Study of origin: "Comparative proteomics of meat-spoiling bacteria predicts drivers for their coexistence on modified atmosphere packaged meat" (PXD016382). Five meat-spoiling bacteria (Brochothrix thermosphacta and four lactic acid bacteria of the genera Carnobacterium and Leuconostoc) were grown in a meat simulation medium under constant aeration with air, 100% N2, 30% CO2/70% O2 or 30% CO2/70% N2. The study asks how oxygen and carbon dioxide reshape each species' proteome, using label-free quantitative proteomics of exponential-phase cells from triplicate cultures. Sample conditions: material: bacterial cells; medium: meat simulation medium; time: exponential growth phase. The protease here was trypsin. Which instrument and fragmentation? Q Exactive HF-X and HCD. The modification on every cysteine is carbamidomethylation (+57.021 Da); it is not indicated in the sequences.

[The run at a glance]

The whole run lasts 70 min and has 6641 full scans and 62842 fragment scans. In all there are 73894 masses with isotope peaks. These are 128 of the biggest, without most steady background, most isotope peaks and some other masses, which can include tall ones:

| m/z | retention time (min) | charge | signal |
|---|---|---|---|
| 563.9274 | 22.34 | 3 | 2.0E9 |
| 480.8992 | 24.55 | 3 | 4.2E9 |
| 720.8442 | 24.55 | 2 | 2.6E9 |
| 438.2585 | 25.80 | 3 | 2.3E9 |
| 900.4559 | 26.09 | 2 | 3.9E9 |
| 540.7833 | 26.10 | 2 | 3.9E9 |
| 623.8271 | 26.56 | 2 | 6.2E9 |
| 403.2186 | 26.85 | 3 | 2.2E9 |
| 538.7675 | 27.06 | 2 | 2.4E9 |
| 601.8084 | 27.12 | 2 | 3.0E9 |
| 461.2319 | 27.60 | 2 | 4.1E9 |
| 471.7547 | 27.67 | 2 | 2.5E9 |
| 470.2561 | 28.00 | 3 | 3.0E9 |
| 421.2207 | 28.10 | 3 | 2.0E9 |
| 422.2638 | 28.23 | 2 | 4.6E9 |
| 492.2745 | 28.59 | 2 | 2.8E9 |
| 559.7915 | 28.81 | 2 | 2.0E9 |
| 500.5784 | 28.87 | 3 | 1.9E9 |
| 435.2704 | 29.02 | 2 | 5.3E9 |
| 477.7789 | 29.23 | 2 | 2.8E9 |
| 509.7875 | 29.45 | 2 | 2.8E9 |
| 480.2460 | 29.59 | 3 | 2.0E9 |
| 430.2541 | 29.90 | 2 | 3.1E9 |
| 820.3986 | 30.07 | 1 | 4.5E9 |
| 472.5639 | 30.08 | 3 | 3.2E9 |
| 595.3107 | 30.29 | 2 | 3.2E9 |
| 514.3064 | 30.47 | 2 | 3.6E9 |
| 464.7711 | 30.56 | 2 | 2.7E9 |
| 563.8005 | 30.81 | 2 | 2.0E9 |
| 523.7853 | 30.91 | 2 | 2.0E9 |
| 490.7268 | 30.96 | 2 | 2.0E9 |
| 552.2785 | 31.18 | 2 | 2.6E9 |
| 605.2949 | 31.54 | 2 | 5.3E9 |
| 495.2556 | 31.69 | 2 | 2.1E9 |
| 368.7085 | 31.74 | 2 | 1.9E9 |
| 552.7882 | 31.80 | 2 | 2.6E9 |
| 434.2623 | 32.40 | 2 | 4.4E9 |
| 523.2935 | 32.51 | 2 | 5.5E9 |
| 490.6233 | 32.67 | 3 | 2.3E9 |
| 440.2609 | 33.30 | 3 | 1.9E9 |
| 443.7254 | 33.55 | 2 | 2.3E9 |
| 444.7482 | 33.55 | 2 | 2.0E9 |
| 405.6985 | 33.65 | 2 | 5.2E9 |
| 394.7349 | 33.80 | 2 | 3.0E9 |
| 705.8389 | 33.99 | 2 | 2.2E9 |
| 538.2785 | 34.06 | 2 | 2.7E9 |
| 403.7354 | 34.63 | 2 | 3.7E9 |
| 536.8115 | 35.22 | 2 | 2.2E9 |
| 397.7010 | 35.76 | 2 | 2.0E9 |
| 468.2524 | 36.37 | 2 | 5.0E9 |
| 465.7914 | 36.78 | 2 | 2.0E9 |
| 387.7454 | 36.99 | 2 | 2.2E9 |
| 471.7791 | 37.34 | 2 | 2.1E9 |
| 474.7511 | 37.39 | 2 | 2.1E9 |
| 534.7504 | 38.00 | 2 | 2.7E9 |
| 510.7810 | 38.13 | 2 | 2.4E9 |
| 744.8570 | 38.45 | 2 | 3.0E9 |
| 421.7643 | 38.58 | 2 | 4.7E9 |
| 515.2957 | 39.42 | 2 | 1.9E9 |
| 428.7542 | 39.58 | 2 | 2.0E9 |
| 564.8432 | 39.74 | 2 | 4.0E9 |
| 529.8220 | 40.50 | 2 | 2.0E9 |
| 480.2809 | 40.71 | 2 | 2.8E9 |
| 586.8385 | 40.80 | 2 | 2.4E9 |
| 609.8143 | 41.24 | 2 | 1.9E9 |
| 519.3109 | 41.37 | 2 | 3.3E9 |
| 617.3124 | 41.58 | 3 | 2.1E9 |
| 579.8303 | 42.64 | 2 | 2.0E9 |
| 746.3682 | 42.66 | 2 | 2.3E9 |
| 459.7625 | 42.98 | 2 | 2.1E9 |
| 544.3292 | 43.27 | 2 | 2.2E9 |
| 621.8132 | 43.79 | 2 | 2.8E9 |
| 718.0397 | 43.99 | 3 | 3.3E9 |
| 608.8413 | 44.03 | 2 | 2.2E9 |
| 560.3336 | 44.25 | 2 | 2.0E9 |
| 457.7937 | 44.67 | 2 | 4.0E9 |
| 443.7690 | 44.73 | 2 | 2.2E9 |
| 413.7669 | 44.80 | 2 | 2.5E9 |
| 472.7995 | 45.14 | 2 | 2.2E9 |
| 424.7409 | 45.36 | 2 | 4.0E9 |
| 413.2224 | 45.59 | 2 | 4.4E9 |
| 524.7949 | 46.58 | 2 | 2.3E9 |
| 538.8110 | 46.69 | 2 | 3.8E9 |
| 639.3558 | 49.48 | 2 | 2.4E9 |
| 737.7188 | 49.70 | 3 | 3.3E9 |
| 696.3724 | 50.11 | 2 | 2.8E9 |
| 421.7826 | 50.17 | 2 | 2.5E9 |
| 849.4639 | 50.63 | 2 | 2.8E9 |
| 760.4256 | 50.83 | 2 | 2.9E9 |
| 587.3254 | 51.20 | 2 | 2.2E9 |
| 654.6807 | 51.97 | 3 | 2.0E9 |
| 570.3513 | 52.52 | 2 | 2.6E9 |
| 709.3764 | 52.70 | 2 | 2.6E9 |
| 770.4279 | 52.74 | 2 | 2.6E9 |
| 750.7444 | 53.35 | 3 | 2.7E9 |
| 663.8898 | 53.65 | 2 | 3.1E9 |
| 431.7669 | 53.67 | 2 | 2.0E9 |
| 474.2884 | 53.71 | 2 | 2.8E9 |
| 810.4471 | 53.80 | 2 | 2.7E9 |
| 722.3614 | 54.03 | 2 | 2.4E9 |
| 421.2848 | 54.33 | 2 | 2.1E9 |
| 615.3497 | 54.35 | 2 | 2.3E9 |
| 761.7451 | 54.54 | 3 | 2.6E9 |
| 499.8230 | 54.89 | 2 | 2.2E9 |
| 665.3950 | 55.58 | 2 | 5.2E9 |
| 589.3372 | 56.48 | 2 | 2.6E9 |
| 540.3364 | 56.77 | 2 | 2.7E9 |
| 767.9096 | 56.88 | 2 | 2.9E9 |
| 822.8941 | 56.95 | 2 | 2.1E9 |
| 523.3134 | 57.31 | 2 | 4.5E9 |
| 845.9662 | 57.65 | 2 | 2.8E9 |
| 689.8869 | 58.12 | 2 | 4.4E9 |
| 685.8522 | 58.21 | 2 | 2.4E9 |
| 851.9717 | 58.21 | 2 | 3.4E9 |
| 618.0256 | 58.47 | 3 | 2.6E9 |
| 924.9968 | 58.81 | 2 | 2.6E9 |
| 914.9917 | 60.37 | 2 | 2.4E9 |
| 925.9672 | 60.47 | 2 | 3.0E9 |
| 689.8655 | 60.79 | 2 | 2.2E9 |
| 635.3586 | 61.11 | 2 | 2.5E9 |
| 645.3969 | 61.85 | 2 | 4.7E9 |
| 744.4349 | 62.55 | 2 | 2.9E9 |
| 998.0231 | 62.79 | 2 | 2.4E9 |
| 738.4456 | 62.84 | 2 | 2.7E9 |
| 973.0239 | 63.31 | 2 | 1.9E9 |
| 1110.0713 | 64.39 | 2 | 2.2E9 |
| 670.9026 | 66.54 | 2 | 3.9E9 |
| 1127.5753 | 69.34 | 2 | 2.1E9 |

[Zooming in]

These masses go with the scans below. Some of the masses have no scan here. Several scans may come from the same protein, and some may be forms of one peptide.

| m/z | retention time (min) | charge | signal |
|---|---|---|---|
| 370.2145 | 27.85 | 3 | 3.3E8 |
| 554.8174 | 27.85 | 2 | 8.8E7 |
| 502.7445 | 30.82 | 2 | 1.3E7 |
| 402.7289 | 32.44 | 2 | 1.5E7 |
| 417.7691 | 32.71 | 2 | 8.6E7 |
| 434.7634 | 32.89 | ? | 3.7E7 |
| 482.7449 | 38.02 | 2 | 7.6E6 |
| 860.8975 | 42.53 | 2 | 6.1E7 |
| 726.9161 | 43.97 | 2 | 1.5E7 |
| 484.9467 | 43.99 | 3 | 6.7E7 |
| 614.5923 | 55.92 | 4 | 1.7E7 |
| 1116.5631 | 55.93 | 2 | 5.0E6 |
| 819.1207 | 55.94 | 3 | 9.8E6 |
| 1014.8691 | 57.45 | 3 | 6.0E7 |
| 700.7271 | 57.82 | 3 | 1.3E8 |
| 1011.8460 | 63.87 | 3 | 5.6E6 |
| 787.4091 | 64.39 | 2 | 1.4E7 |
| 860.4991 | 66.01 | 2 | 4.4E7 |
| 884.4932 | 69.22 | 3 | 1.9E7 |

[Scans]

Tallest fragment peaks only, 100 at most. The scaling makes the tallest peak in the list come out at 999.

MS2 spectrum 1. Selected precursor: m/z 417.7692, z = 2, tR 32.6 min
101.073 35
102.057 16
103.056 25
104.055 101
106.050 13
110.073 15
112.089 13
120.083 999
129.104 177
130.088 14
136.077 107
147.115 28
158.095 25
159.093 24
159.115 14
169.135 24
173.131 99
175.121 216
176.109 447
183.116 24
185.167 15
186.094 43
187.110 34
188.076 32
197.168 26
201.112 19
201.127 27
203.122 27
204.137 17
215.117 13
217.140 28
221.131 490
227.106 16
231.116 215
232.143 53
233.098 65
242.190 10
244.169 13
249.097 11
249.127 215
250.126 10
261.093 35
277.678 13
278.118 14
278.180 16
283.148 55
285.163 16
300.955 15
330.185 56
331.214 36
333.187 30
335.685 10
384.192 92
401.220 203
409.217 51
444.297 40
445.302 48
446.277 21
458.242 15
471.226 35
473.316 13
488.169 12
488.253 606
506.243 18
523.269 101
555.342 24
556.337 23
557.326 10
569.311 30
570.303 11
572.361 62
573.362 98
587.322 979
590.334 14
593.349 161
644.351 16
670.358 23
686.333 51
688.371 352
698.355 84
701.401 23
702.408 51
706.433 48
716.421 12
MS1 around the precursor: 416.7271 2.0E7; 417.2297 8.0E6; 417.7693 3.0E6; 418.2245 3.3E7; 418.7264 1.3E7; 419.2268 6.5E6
Proposed peptide: KIFITGR [0.99]
Source protein: Ribonuclease J (rnj, A0AAW9K6W0)
Interpreted peaks:
- Imm-R-NH3, 112.09
- Imm-F, 120.08
- y1-NH3, 158.10
- y1, 175.12
- y2-NH3, 215.12
- y2, 232.14
- b2, 242.19
- y4, 446.28
- y5, 593.35
- y6, 706.43
Further peaks fit a co-eluting peptide: FTVSPER, 2+, precursor 418.22. Ions: b2 249.13, y3 401.22, y4 488.25, y5 587.32, y6 688.37

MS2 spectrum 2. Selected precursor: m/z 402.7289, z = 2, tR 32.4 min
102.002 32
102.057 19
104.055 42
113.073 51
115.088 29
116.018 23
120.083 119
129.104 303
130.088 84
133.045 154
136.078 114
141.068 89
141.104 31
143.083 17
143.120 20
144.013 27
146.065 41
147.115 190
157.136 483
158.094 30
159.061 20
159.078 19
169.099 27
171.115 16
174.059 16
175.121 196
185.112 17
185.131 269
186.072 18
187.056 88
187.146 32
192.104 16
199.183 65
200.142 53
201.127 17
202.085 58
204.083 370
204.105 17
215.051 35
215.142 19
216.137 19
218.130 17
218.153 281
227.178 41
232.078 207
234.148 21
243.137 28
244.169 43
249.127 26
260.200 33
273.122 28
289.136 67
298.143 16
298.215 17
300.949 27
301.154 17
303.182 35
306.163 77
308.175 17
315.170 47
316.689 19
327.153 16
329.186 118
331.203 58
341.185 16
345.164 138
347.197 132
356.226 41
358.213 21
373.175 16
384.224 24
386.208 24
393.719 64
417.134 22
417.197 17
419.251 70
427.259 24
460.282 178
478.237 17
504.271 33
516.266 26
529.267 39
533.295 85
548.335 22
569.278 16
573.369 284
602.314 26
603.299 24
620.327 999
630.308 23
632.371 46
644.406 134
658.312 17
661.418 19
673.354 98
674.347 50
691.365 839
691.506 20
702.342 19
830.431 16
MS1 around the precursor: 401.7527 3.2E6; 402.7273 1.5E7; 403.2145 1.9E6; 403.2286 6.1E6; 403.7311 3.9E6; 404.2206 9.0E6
Proposed peptide: IASNIMR [0.99]
Source protein: Ribonuclease J (rnj, A0AAW9K6W0)
Interpreted peaks:
- Imm-M, 104.06
- internal AS-H2O, 141.07
- a2, 157.14
- y1-NH3, 158.09
- internal AS, 159.08
- y1, 175.12
- b2, 185.13
- internal SN, 202.09
- a3, 244.17
- internal ASN, 273.12
- y2-NH3, 289.14
- y2, 306.16
- internal SNI, 315.17
- a4, 358.21
- b4, 386.21
- precursor-H2O^2+, 393.72
- y3, 419.25
- y4-NH3, 516.27
- y4, 533.30
- y5-H2O, 602.31
- y5-NH3, 603.30
- y5, 620.33
- y6-H2O, 673.35
- y6, 691.37

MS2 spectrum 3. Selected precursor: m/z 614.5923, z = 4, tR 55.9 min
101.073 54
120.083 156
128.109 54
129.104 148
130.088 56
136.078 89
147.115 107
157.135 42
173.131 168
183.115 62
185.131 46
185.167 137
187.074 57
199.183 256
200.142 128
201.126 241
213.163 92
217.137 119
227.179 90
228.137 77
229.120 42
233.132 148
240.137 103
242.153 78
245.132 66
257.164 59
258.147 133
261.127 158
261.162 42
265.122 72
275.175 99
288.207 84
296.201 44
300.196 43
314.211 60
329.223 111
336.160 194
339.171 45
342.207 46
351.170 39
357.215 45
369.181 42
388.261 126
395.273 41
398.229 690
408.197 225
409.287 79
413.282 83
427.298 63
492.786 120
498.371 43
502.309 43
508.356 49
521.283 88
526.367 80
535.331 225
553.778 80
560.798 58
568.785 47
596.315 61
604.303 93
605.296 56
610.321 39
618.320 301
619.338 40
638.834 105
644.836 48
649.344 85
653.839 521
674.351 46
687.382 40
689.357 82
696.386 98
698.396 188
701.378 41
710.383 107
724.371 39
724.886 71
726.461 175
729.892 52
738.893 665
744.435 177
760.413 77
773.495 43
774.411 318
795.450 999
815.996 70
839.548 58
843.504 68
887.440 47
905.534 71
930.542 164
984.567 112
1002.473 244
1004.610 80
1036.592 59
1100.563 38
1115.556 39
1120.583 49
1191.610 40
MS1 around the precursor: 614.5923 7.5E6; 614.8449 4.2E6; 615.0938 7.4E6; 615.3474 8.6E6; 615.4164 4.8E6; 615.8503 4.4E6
Proposed peptide: VTGVFLTHGHADAIGALPYFLQK [0.99]
Source protein: Ribonuclease J (rnj, A0AAW9K6W0)
Interpreted peaks:
- Imm-Q, 101.07
- Imm-F, 120.08
- y1-H2O, 129.10
- y1-NH3, 130.09
- Imm-Y, 136.08
- y1, 147.12
- internal AI-CO, 157.14
- a2, 173.13
- b2-H2O, 183.12
- internal AI, 185.13
- b2, 201.13
- internal PY-CO, 233.13
- b3-H2O, 240.14
- internal LQ, 242.15
- y2-H2O, 257.16
- b3, 258.15
- internal PY, 261.13
- internal FL, 261.16
- y2, 275.18
- a4, 329.22
- b4, 357.22
- y3, 388.26
- y6^2+, 398.23
- internal PYF, 408.20
- internal LPYF, 521.28
- y4, 535.33
- b12^2+, 618.32
- b13-H2O^2+, 644.84
- internal PYFLQ, 649.34
- b13^2+, 653.84
- y5, 698.40
- b14-H2O^2+, 701.38
- b14^2+, 710.38
- b15-H2O^2+, 729.89
- b15^2+, 738.89
- b16^2+, 774.41
- y6, 795.45
- y9, 1036.59
Further peaks fit a co-eluting peptide: EGISVEIVDLR, 2+, precursor 615.35. Ions: b2 187.07, y2 288.21, y4 502.31, y6 744.44, y7 843.50, y8 930.54

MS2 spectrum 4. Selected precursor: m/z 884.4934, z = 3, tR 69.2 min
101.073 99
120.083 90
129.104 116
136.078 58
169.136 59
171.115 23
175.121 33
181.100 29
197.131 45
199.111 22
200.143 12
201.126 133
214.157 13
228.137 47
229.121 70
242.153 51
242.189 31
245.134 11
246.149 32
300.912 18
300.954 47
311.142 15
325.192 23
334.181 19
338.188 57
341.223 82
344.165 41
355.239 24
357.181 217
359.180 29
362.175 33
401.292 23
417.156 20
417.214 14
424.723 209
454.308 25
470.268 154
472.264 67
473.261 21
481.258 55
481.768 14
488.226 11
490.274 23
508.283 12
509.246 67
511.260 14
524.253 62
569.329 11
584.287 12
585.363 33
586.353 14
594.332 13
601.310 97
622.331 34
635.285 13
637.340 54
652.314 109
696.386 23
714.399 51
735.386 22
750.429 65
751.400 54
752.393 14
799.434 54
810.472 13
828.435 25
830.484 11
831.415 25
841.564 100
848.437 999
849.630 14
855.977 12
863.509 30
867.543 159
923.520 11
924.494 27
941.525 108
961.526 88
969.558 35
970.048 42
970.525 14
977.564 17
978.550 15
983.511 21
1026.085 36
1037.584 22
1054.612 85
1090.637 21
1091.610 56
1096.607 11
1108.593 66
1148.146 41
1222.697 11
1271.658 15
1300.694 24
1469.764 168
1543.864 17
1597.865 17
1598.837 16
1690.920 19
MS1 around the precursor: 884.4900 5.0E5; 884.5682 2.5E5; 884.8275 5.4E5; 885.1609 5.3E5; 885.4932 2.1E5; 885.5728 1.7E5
Proposed peptide: DLQLMINLLKPTYFIPVQGEYR [0.99]
Source protein: Ribonuclease J (rnj, A0AAW9K6W0)
Interpreted peaks:
- Imm-Q, 101.07
- Imm-F, 120.08
- Imm-Y, 136.08
- internal PV-CO, 169.14
- internal PT-CO, 171.12
- y1, 175.12
- internal PT-H2O, 181.10
- internal PV, 197.13
- internal PT, 199.11
- internal IN-CO, 200.14
- a2, 201.13
- internal LQ-CO, 214.16
- internal IN, 228.14
- b2, 229.12
- internal LQ, 242.15
- internal LK, 242.19
- internal LM, 245.13
- internal YF, 311.14
- internal PVQ, 325.19
- y2, 338.19
- internal INL, 341.22
- internal PTY-H2O, 344.17
- internal LQL, 355.24
- b3, 357.18
- internal MIN, 359.18
- internal PTY, 362.18
- y7^2+, 424.72
- internal INLL, 454.31
- b4, 470.27
- y8-H2O^2+, 472.26
- internal KPTY, 490.27
- internal PTYF, 509.25
- internal PVQGE, 511.26
- y4, 524.25
- b5-NH3, 584.29
- b5, 601.31
- internal PTYFI, 622.33
- y5-NH3, 635.29
- y5, 652.31
- b6-H2O, 696.39
- b6, 714.40
- y12^2+, 735.39
- y13^2+, 799.43
- b7, 828.44
- y7-NH3, 831.42
- y7, 848.44
- y14^2+, 855.98
- b8-H2O, 923.52
- b8-NH3, 924.49
- b8, 941.53
- y8, 961.53
- y17^2+, 1026.09
- b9-NH3, 1037.58
- b9, 1054.61
- y18^2+, 1091.61
- y9, 1108.59
- y19^2+, 1148.15
- y10, 1271.66
- y12, 1469.76
- b13, 1543.86
- y13, 1597.87

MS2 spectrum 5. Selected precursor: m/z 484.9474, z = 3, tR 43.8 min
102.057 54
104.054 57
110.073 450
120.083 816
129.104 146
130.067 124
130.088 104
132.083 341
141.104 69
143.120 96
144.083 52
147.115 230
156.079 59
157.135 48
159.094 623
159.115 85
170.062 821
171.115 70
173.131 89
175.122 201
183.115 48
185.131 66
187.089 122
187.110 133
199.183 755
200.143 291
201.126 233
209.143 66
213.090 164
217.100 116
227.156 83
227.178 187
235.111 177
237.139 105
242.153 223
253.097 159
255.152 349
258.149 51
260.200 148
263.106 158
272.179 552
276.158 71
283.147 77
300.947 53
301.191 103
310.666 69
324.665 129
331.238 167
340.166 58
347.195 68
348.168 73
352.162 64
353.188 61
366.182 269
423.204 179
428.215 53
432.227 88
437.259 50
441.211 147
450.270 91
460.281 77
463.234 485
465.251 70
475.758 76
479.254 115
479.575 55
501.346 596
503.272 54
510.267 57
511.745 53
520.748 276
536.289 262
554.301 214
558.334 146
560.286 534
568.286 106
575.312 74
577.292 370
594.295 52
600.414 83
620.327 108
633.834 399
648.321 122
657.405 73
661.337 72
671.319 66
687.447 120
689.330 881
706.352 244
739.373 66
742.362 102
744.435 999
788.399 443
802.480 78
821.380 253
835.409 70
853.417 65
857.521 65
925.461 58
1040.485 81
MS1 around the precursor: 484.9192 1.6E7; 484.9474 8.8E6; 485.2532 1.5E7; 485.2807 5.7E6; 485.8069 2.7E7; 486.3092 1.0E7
Proposed peptide: TTHTIPDSVGIALK [0.99]
Source protein: Ribonuclease J (rnj, A0AAW9K6W0)
Interpreted peaks:
- Imm-H, 110.07
- y1-H2O, 129.10
- y1-NH3, 130.09
- y1, 147.12
- y2, 260.20
- y3, 331.24
- b3, 340.17
- b4-H2O, 423.20
- b4, 441.21
- y9^2+, 450.27
- y5, 501.35
- b5-H2O, 536.29
- b5, 554.30
- y6, 600.41
- y7, 687.45
- y8, 802.48
- b8-H2O, 835.41
- b8, 853.42
Further peaks fit a co-eluting peptide: FDMDLAEK, 2+, precursor 484.73. Ions: b2 263.11, y2 276.16, y3 347.20, y4 460.28, y5 575.31, y6 706.35, y7 821.38

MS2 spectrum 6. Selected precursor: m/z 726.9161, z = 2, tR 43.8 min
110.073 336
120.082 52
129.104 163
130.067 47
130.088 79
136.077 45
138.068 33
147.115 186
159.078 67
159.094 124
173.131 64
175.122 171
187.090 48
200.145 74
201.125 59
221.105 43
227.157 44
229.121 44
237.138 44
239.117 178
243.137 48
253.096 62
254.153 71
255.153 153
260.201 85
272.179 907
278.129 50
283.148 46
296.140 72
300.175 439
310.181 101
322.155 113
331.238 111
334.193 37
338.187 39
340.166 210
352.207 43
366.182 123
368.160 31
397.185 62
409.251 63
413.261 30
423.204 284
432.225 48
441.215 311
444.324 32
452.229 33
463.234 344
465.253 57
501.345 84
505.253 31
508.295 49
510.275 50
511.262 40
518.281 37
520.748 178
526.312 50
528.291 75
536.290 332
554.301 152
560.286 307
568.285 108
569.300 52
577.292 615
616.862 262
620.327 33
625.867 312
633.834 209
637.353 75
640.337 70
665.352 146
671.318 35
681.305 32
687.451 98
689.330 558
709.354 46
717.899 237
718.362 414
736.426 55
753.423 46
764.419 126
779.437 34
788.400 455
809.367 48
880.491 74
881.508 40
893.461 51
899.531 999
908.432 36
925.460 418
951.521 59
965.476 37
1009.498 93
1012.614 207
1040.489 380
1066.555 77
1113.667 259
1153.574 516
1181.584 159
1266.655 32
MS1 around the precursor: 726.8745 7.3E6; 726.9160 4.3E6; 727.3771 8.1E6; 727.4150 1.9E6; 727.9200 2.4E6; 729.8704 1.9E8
The same neutral mass as scan 5, in a different charge state and at about the same time. Shared peaks include that scan's b3, b4, b5, y1, y2, y3, y5 and y7.
Proposed peptide: TTHTIPDSVGIALK [0.99]
Source protein: Ribonuclease J (rnj, A0AAW9K6W0)
Interpreted peaks:
- Imm-H, 110.07
- y1-H2O, 129.10
- y1-NH3, 130.09
- y1, 147.12
- y2, 260.20
- b3-H2O, 322.16
- y3, 331.24
- b3, 340.17
- b4-H2O, 423.20
- b4, 441.22
- y4, 444.32
- y5, 501.35
- b10^2+, 505.25
- b5-H2O, 536.29
- b5, 554.30
- internal PDSVGI, 569.30
- y12-H2O^2+, 616.86
- y12^2+, 625.87
- y7, 687.45
- y9, 899.53
- b10, 1009.50
- y10, 1012.61
- y11, 1113.67

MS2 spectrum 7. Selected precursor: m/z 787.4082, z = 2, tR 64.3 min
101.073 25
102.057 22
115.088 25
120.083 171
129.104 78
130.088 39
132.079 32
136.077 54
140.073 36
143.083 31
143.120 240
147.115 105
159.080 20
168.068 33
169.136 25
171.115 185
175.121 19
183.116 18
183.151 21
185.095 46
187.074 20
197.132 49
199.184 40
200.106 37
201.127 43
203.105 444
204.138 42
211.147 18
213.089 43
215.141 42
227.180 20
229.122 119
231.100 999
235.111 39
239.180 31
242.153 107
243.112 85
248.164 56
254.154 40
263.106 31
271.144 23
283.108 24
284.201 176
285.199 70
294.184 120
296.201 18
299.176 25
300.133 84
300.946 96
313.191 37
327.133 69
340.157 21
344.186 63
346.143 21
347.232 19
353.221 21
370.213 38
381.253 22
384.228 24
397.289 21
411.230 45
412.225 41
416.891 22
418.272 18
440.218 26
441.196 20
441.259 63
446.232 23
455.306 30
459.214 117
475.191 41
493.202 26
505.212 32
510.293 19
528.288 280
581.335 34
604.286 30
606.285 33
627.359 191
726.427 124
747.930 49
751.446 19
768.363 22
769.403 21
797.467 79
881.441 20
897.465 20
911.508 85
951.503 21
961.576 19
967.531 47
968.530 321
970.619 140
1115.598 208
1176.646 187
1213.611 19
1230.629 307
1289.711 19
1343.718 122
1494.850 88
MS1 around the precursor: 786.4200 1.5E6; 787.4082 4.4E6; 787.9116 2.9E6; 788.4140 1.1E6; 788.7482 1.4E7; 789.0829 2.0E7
Proposed peptide: TEIDFGNAVVSFFK [0.99]
Source protein: Ribonuclease J (rnj, A0AAW9K6W0)
Interpreted peaks:
- Imm-E, 102.06
- Imm-F, 120.08
- y1-H2O, 129.10
- y1-NH3, 130.09
- internal AV-CO, 143.12
- y1, 147.12
- internal AV, 171.12
- internal ID-CO, 201.13
- a2, 203.11
- b2-H2O, 213.09
- internal ID, 229.12
- b2, 231.10
- internal SF, 235.11
- internal GNA, 243.11
- internal DF, 263.11
- y2, 294.18
- b3, 344.19
- internal NAVV, 384.23
- y3, 441.26
- b4, 459.21
- y4, 528.29
- b5, 606.29
- y5, 627.36
- y6, 726.43
- y7, 797.47
- y8, 911.51
- y9-NH3, 951.50
- y9, 968.53
- y10, 1115.60
- y11-NH3, 1213.61
- y11, 1230.63
- y12, 1343.72

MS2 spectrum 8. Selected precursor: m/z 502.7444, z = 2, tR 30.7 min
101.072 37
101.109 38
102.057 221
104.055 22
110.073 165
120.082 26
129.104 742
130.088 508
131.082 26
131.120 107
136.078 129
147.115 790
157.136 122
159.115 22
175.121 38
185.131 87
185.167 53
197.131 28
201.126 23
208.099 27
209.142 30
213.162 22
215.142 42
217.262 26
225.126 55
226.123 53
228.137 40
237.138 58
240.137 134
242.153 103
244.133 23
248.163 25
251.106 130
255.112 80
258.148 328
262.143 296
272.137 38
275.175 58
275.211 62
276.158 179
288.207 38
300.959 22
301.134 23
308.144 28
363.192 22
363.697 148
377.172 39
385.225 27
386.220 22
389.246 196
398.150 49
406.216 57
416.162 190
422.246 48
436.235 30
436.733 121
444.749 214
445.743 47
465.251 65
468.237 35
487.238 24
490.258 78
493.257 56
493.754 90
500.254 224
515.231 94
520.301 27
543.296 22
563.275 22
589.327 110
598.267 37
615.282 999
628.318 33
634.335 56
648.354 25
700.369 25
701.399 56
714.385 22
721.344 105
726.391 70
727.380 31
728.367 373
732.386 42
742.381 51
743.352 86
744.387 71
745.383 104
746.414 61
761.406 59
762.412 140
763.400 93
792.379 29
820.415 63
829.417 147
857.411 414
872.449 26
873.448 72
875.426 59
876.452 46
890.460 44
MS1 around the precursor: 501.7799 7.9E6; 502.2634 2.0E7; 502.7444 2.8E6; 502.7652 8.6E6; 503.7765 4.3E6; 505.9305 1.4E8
Proposed peptide: DYHVIDDK [0.99]
Source protein: Ribonuclease J (rnj, A0AAW9K6W0)
Interpreted peaks:
- Imm-K, 101.11
- Imm-H, 110.07
- y1-H2O, 129.10
- y1-NH3, 130.09
- Imm-Y, 136.08
- y1, 147.12
- y2-H2O, 244.13
- a2, 251.11
- y2, 262.14
- y6^2+, 363.70
- y3, 377.17
- b3-H2O, 398.15
- b3, 416.16
- internal HVID, 465.25
- a4, 487.24
- y4, 490.26
- b4, 515.23
- y5, 589.33
- b5, 628.32
- y6, 726.39
- b6, 743.35

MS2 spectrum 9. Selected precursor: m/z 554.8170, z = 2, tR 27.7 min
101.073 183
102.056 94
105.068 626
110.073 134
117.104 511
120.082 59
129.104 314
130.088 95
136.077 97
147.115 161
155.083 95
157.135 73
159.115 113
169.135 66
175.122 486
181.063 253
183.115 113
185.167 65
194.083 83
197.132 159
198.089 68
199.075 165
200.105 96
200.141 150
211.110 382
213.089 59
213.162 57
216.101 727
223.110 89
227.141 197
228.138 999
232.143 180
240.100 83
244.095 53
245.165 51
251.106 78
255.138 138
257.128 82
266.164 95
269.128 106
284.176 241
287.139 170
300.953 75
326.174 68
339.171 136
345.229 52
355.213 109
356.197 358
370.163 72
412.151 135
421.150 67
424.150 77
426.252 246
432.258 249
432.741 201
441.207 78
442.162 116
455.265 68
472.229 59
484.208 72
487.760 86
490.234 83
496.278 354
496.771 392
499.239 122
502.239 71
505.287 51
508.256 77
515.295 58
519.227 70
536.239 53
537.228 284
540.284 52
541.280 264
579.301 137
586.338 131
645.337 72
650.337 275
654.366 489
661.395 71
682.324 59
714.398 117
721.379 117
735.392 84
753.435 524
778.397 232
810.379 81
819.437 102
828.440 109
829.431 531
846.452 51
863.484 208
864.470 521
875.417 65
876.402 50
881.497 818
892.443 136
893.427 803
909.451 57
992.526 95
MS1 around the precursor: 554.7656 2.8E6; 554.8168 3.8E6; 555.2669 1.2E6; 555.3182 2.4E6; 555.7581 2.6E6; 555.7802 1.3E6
Proposed peptide: VQQVLDAAHK [0.99]
Source protein: Ribonuclease J (rnj, A0AAW9K6W0)
Interpreted peaks:
- Imm-Q, 101.07
- Imm-H, 110.07
- y1-H2O, 129.10
- y1-NH3, 130.09
- y1, 147.12
- a2, 200.14
- b2-NH3, 211.11
- b2, 228.14
- y2-H2O, 266.16
- y2, 284.18
- b3-NH3, 339.17
- y3, 355.21
- b3, 356.20
- y4, 426.25
- y8-NH3^2+, 432.74
- b4, 455.27
- y9-H2O^2+, 496.28
- y9-NH3^2+, 496.77
- y9^2+, 505.29
- y5, 541.28
- y6, 654.37
- y7, 753.44
- y8-H2O, 863.48
- y8-NH3, 864.47
- y8, 881.50
- y9-NH3, 992.53

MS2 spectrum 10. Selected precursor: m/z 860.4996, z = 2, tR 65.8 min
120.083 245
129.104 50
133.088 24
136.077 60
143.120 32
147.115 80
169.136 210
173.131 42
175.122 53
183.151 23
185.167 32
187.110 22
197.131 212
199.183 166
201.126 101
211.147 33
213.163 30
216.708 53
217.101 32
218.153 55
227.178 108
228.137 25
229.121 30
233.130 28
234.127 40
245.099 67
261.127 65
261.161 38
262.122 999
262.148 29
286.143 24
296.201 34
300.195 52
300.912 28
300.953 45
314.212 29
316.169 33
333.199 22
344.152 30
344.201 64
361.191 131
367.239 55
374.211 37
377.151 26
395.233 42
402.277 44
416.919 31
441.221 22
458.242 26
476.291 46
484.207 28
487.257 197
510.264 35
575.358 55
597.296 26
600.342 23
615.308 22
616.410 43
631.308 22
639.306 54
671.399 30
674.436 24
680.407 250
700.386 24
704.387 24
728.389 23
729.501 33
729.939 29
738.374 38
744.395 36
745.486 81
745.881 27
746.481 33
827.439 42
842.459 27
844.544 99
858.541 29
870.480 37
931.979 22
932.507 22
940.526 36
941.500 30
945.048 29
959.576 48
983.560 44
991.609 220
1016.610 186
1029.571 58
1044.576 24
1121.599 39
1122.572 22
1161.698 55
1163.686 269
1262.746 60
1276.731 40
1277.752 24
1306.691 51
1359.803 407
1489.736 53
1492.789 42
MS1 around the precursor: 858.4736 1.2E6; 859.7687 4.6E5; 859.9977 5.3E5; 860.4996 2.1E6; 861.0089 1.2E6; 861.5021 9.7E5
Proposed peptide: FNVPVFGTELTIALAK [0.99]
Source protein: Ribonuclease J (rnj, A0AAW9K6W0)
Interpreted peaks:
- Imm-F, 120.08
- y1-H2O, 129.10
- y1, 147.12
- internal VP-CO, 169.14
- internal VP, 197.13
- y2-NH3, 201.13
- y2, 218.15
- a2, 234.13
- b2-NH3, 245.10
- b2, 262.12
- internal VPV, 296.20
- y3-NH3, 314.21
- a3, 333.20
- internal PVF, 344.20
- b3, 361.19
- y4, 402.28
- b4-NH3, 441.22
- b4, 458.24
- y6, 616.41
- y13-H2O^2+, 671.40
- y13^2+, 680.41
- b6, 704.39
- y7, 729.50
- y14^2+, 729.94
- y8, 858.54
- y9, 959.58
- y10, 1016.61
- y11, 1163.69
- y12, 1262.75
- y13, 1359.80

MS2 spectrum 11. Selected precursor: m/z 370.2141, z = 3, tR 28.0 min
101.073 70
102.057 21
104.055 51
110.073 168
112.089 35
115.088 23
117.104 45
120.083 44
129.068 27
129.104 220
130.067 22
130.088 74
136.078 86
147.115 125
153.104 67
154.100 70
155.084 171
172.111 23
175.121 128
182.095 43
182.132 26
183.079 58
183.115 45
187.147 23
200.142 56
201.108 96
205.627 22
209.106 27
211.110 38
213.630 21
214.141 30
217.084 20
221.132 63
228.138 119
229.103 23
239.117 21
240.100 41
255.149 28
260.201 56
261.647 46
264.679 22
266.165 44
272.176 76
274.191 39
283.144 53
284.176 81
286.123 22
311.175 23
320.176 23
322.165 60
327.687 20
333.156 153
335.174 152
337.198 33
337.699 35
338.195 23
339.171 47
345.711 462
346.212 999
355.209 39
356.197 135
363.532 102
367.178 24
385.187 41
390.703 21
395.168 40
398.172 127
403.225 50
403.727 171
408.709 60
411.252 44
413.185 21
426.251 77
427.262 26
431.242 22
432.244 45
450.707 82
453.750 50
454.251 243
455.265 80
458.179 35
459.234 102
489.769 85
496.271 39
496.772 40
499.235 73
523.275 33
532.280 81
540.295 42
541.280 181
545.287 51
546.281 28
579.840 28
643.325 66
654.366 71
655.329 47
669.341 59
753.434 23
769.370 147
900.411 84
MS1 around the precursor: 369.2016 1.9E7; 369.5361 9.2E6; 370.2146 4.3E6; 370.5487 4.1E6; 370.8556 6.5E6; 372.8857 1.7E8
Same neutral mass as scan 9, in a different charge state and at about the same time. Recurring here: that scan's b4, y1, y2, y3, y4, y5, y6 and y7.
Proposed peptide: VQQVLDAAHK [0.99]
Source protein: Ribonuclease J (rnj, A0AAW9K6W0)
Interpreted peaks:
- Imm-Q, 101.07
- Imm-H, 110.07
- y1-H2O, 129.10
- y1-NH3, 130.09
- y1, 147.12
- a2, 200.14
- b2-NH3, 211.11
- y4^2+, 213.63
- b2, 228.14
- y2-H2O, 266.17
- y2, 284.18
- y6^2+, 327.69
- b3-NH3, 339.17
- y3, 355.21
- b3, 356.20
- y4, 426.25
- y8-H2O^2+, 432.24
- b4, 455.27
- y9-H2O^2+, 496.27
- y9-NH3^2+, 496.77
- y5-H2O, 523.28
- y5, 541.28
- y6, 654.37
- y7, 753.43
Further peaks fit a co-eluting peptide: IPMNDEHVR, 3+, precursor 370.86. Ions: y1 175.12, y2 274.19, y3 411.25, y4 540.30, y5 655.33, y6 769.37, y7 900.41

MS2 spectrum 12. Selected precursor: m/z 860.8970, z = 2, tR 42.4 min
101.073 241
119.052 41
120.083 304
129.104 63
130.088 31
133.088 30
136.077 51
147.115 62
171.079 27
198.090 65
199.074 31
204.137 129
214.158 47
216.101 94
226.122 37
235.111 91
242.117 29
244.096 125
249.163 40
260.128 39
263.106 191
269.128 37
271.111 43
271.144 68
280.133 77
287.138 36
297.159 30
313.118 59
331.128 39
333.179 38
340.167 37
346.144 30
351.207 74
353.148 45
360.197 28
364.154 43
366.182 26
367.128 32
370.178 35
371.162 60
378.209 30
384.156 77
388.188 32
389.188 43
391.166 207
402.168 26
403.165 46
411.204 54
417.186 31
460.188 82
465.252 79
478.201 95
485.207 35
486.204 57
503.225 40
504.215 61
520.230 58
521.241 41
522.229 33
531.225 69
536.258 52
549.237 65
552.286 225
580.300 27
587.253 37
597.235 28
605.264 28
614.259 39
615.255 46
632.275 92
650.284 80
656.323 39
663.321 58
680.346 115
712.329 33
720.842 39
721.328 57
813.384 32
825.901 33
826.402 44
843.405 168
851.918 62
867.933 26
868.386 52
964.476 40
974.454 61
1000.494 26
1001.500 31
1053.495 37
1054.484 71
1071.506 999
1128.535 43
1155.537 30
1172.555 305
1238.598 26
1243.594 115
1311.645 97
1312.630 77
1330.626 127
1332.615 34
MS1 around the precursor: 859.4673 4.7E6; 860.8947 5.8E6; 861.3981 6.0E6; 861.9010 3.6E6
Proposed peptide: FDQSATPMYQSNFGK [0.99]
Source protein: Ribonuclease J (rnj, A0AAW9K6W0)
Interpreted peaks:
- Imm-Q, 101.07
- Imm-F, 120.08
- y1-H2O, 129.10
- y1-NH3, 130.09
- Imm-Y, 136.08
- y1, 147.12
- internal QS-H2O, 198.09
- y2, 204.14
- internal QS, 216.10
- a2, 235.11
- internal SAT-H2O, 242.12
- internal DQ, 244.10
- internal SAT, 260.13
- b2, 263.11
- internal QSA-H2O, 269.13
- internal QSA, 287.14
- internal DQS-H2O, 313.12
- internal DQS, 331.13
- y3, 351.21
- internal QSAT, 388.19
- b3, 391.17
- internal DQSA, 402.17
- b4-H2O, 460.19
- y4, 465.25
- b4, 478.20
- internal PMYQ, 520.23
- a5, 521.24
- b5-H2O, 531.23
- y9^2+, 536.26
- b5, 549.24
- y5, 552.29
- b6-H2O, 632.28
- b6, 650.28
- y6-NH3, 663.32
- y6, 680.35
- y13-H2O^2+, 720.84
- y13-NH3^2+, 721.33
- y7, 843.41
- y8, 974.45
- y9-H2O, 1053.50
- y9-NH3, 1054.48
- y9, 1071.51
- y10-NH3, 1155.54
- y10, 1172.56
- y11, 1243.59
- y12, 1330.63

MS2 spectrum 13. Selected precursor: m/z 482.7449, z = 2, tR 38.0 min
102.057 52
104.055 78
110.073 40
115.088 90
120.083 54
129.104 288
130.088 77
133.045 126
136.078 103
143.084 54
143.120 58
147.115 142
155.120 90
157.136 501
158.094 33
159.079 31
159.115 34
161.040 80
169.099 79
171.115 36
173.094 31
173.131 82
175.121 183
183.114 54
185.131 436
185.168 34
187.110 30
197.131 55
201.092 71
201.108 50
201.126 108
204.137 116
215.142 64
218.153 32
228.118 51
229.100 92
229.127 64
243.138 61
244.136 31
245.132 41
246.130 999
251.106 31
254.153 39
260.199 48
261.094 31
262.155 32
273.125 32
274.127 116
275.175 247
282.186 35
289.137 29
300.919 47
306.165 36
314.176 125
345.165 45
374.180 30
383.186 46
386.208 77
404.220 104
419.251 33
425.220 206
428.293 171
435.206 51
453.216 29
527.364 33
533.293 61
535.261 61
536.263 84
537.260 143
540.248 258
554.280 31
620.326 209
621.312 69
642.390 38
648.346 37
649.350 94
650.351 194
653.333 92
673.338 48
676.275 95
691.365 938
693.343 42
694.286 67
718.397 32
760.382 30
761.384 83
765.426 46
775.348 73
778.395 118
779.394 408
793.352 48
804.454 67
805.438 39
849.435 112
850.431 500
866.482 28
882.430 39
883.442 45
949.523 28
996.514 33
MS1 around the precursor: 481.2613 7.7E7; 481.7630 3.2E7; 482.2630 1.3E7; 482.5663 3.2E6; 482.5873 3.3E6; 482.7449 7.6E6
Compared with scan 2, the neutral mass is about 160.03 Da heavier. The peaks in common include scan 2's y1, y2, y3, y4, y5 and y6. Shifted by that mass: that scan's b2 to 345.17 (b3 here).
Proposed peptide: CIASNIMR [0.99]
Source protein: Ribonuclease J (rnj, A0AAW9K6W0)
Interpreted peaks:
- Imm-M, 104.06
- a1, 133.05
- y1-NH3, 158.09
- y1, 175.12
- a2, 246.13
- internal ASN, 273.13
- b2, 274.13
- y2-NH3, 289.14
- y2, 306.17
- b3, 345.17
- internal IASN, 386.21
- y3, 419.25
- y4, 533.29
- y5, 620.33
- y6, 691.37
- y7, 804.45

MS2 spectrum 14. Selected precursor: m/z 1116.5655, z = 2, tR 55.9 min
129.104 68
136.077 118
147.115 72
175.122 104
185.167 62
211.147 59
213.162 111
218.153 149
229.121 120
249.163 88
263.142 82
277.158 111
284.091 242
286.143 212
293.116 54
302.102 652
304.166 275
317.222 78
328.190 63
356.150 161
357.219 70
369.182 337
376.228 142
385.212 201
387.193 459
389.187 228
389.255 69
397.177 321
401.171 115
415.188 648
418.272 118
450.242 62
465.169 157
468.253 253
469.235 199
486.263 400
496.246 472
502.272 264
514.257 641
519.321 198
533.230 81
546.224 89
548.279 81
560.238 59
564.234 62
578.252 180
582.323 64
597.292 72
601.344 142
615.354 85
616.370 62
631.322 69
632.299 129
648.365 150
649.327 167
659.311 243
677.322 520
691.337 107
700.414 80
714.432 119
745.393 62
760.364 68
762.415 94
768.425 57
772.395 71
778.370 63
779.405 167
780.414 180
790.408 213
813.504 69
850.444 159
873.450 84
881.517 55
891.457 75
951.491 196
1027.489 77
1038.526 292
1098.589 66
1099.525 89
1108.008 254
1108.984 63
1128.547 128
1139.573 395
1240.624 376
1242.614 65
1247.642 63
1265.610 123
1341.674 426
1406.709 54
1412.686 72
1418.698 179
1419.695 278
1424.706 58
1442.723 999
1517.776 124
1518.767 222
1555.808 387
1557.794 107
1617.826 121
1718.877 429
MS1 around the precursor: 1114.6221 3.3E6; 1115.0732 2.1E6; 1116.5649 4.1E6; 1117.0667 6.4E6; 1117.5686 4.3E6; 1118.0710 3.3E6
Proposed peptide: EGDLVYITTTTSTAMETTVAK [0.99]
Source protein: Ribonuclease J (rnj, A0AAW9K6W0)
Interpreted peaks:
- y1-H2O, 129.10
- Imm-Y, 136.08
- y1, 147.12
- internal LV-CO, 185.17
- internal LV, 213.16
- y2, 218.15
- internal DL, 229.12
- internal YI-CO, 249.16
- internal VY, 263.14
- internal YI, 277.16
- b3-H2O, 284.09
- internal GDL, 286.14
- b3, 302.10
- y3, 317.22
- internal DLV, 328.19
- internal LVY, 376.23
- internal GDLV, 385.21
- a4, 387.19
- b4-H2O, 397.18
- b4, 415.19
- y4, 418.27
- a5, 486.26
- b5-H2O, 496.25
- b5, 514.26
- y5, 519.32
- y6, 648.37
- a6, 649.33
- b6-H2O, 659.31
- b6, 677.32
- a7, 762.42
- b7-H2O, 772.40
- y7, 779.41
- b7, 790.41
- y8, 850.44
- b8-H2O, 873.45
- b8, 891.46
- y9, 951.49
- y10, 1038.53
- y11, 1139.57
- y12, 1240.62
- y13, 1341.67
- y14-H2O, 1424.71
- y14, 1442.72
- y15, 1555.81
- y16, 1718.88

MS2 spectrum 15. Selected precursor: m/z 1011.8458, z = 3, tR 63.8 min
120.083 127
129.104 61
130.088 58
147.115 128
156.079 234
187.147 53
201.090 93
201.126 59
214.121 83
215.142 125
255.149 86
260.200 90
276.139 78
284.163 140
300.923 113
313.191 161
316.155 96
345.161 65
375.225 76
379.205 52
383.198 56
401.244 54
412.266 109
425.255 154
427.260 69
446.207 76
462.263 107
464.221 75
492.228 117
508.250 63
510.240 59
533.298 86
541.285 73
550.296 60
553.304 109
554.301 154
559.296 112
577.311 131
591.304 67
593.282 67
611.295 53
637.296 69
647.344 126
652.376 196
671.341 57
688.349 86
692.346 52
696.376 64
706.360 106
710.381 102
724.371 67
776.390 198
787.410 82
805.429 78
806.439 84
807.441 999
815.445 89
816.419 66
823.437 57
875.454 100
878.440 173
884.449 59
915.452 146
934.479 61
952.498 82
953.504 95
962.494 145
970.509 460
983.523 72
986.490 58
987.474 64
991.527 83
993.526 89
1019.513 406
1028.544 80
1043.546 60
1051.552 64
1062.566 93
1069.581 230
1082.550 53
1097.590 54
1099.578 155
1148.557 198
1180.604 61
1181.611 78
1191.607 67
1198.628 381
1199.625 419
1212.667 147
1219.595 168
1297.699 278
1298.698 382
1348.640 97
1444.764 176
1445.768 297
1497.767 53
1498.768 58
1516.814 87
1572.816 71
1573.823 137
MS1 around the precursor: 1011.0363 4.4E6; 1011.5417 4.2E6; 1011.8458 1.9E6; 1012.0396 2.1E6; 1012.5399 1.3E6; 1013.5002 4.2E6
Proposed peptide: ISDIGESNVLALLSDSAEAEGSVENASDLK [0.99]
Source protein: Ribonuclease J (rnj, A0AAW9K6W0)
Interpreted peaks:
- y1-H2O, 129.10
- y1-NH3, 130.09
- y1, 147.12
- b2, 201.13
- y2, 260.20
- b3, 316.16
- y3, 375.23
- y4, 462.26
- y5, 533.30
- y6, 647.34
- y7, 776.39
- y8, 875.45
- b9, 915.45
- y9, 962.49
- y10, 1019.51
- b10, 1028.54
- b11-NH3, 1082.55
- b11, 1099.58
- y11, 1148.56
- b12, 1212.67
- y12, 1219.60
- y13, 1348.64

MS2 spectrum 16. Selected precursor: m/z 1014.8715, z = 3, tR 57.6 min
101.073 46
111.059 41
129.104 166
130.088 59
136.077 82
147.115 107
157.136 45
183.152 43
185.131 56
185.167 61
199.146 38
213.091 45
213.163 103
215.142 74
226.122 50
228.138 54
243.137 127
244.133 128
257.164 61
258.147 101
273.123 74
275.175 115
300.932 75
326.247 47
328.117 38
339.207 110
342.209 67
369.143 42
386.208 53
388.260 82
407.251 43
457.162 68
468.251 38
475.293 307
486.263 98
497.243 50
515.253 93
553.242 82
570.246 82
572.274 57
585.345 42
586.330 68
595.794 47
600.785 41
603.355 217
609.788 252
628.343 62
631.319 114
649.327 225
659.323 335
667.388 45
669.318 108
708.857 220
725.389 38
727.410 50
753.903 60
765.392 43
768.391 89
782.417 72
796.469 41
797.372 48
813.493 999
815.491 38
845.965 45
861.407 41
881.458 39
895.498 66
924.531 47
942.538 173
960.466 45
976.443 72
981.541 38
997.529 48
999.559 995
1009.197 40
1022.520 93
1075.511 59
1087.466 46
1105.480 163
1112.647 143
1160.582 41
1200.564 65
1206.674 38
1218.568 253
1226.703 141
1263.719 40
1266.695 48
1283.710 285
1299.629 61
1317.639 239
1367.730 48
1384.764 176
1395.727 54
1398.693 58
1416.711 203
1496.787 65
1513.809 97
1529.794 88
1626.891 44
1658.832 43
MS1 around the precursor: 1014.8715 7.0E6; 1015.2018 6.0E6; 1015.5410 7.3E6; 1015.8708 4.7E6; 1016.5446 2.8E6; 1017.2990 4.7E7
Proposed peptide: EIDKYPDDEIVVLETGNLGEPIQSLQK [0.99]
Source protein: Ribonuclease J (rnj, A0AAW9K6W0)
Interpreted peaks:
- Imm-Q, 101.07
- y1-H2O, 129.10
- y1-NH3, 130.09
- Imm-Y, 136.08
- y1, 147.12
- internal IV-CO, 185.17
- internal VV, 199.15
- internal PD, 213.09
- internal IV, 213.16
- a2, 215.14
- internal NL, 228.14
- b2, 243.14
- internal DK, 244.13
- y2-H2O, 257.16
- y2-NH3, 258.15
- internal TGN, 273.12
- y2, 275.18
- internal PDD, 328.12
- internal PIQ, 339.21
- internal EIV, 342.21
- internal TGNL, 386.21
- y3, 388.26
- y7^2+, 407.25
- internal PDDE, 457.16
- b4-H2O, 468.25
- y4, 475.29
- b4, 486.26
- b9^2+, 553.24
- internal PDDEI, 570.25
- y5-H2O, 585.35
- y5-NH3, 586.33
- b10-H2O^2+, 600.79
- y5, 603.36
- b10^2+, 609.79
- b5-H2O, 631.32
- b5, 649.33
- b11^2+, 659.32
- internal PIQSLQ, 667.39
- internal PDDEIV, 669.32
- b12^2+, 708.86
- y7-NH3, 796.47
- y7, 813.49
- b7, 861.41
- y8-H2O, 924.53
- y8, 942.54
- b8, 976.44
- y9-H2O, 981.54
- y9, 999.56
- precursor-NH3^3+, 1009.20
- b18^2+, 1022.52
- b9-H2O, 1087.47
- b9, 1105.48
- y10, 1112.65
- b10-H2O, 1200.56
- b10, 1218.57
- y12-NH3, 1266.70
- y12, 1283.71
- b11-H2O, 1299.63
- b11, 1317.64
- y13-NH3, 1367.73
- y13, 1384.76
- b12-H2O, 1398.69
- b12, 1416.71
- y14-NH3, 1496.79
- y14, 1513.81
- b13, 1529.79
- y15, 1626.89
- b14, 1658.83

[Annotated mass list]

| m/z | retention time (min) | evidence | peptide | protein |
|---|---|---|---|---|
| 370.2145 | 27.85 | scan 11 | VQQVLDAAHK | rnj |
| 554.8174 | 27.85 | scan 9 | VQQVLDAAHK | rnj |
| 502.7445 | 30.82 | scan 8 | DYHVIDDK | rnj |
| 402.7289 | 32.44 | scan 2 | IASNIMR | rnj |
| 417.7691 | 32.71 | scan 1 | KIFITGR | rnj |
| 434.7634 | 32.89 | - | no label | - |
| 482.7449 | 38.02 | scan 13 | CIASNIMR | rnj |
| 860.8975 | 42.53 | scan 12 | FDQSATPMYQSNFGK | rnj |
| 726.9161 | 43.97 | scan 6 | TTHTIPDSVGIALK | rnj |
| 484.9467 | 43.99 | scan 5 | TTHTIPDSVGIALK | rnj |
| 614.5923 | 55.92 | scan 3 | VTGVFLTHGHADAIGALPYFLQK | rnj |
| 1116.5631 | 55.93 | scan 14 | EGDLVYITTTTSTAMETTVAK | rnj |
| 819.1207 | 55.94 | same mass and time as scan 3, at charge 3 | VTGVFLTHGHADAIGALPYFLQK | rnj |
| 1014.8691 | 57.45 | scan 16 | EIDKYPDDEIVVLETGNLGEPIQSLQK | rnj |
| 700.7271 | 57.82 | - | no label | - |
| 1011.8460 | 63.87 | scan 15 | ISDIGESNVLALLSDSAEAEGSVENASDLK | rnj |
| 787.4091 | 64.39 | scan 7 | TEIDFGNAVVSFFK | rnj |
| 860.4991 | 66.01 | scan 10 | FNVPVFGTELTIALAK | rnj |
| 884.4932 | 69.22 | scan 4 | DLQLMINLLKPTYFIPVQGEYR | rnj |

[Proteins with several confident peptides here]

- Scans 1, 2, 3, 4, 5, 6, 7, 8, 9, 10, 11, 12, 13, 14, 15 and 16: 14 peptides of Ribonuclease J (rnj, A0AAW9K6W0). These scans cover residues 62-100, 114-149, 163-207, 227-244, 248-254, 282-308, 321-341 and 370-391 of its 563 residues.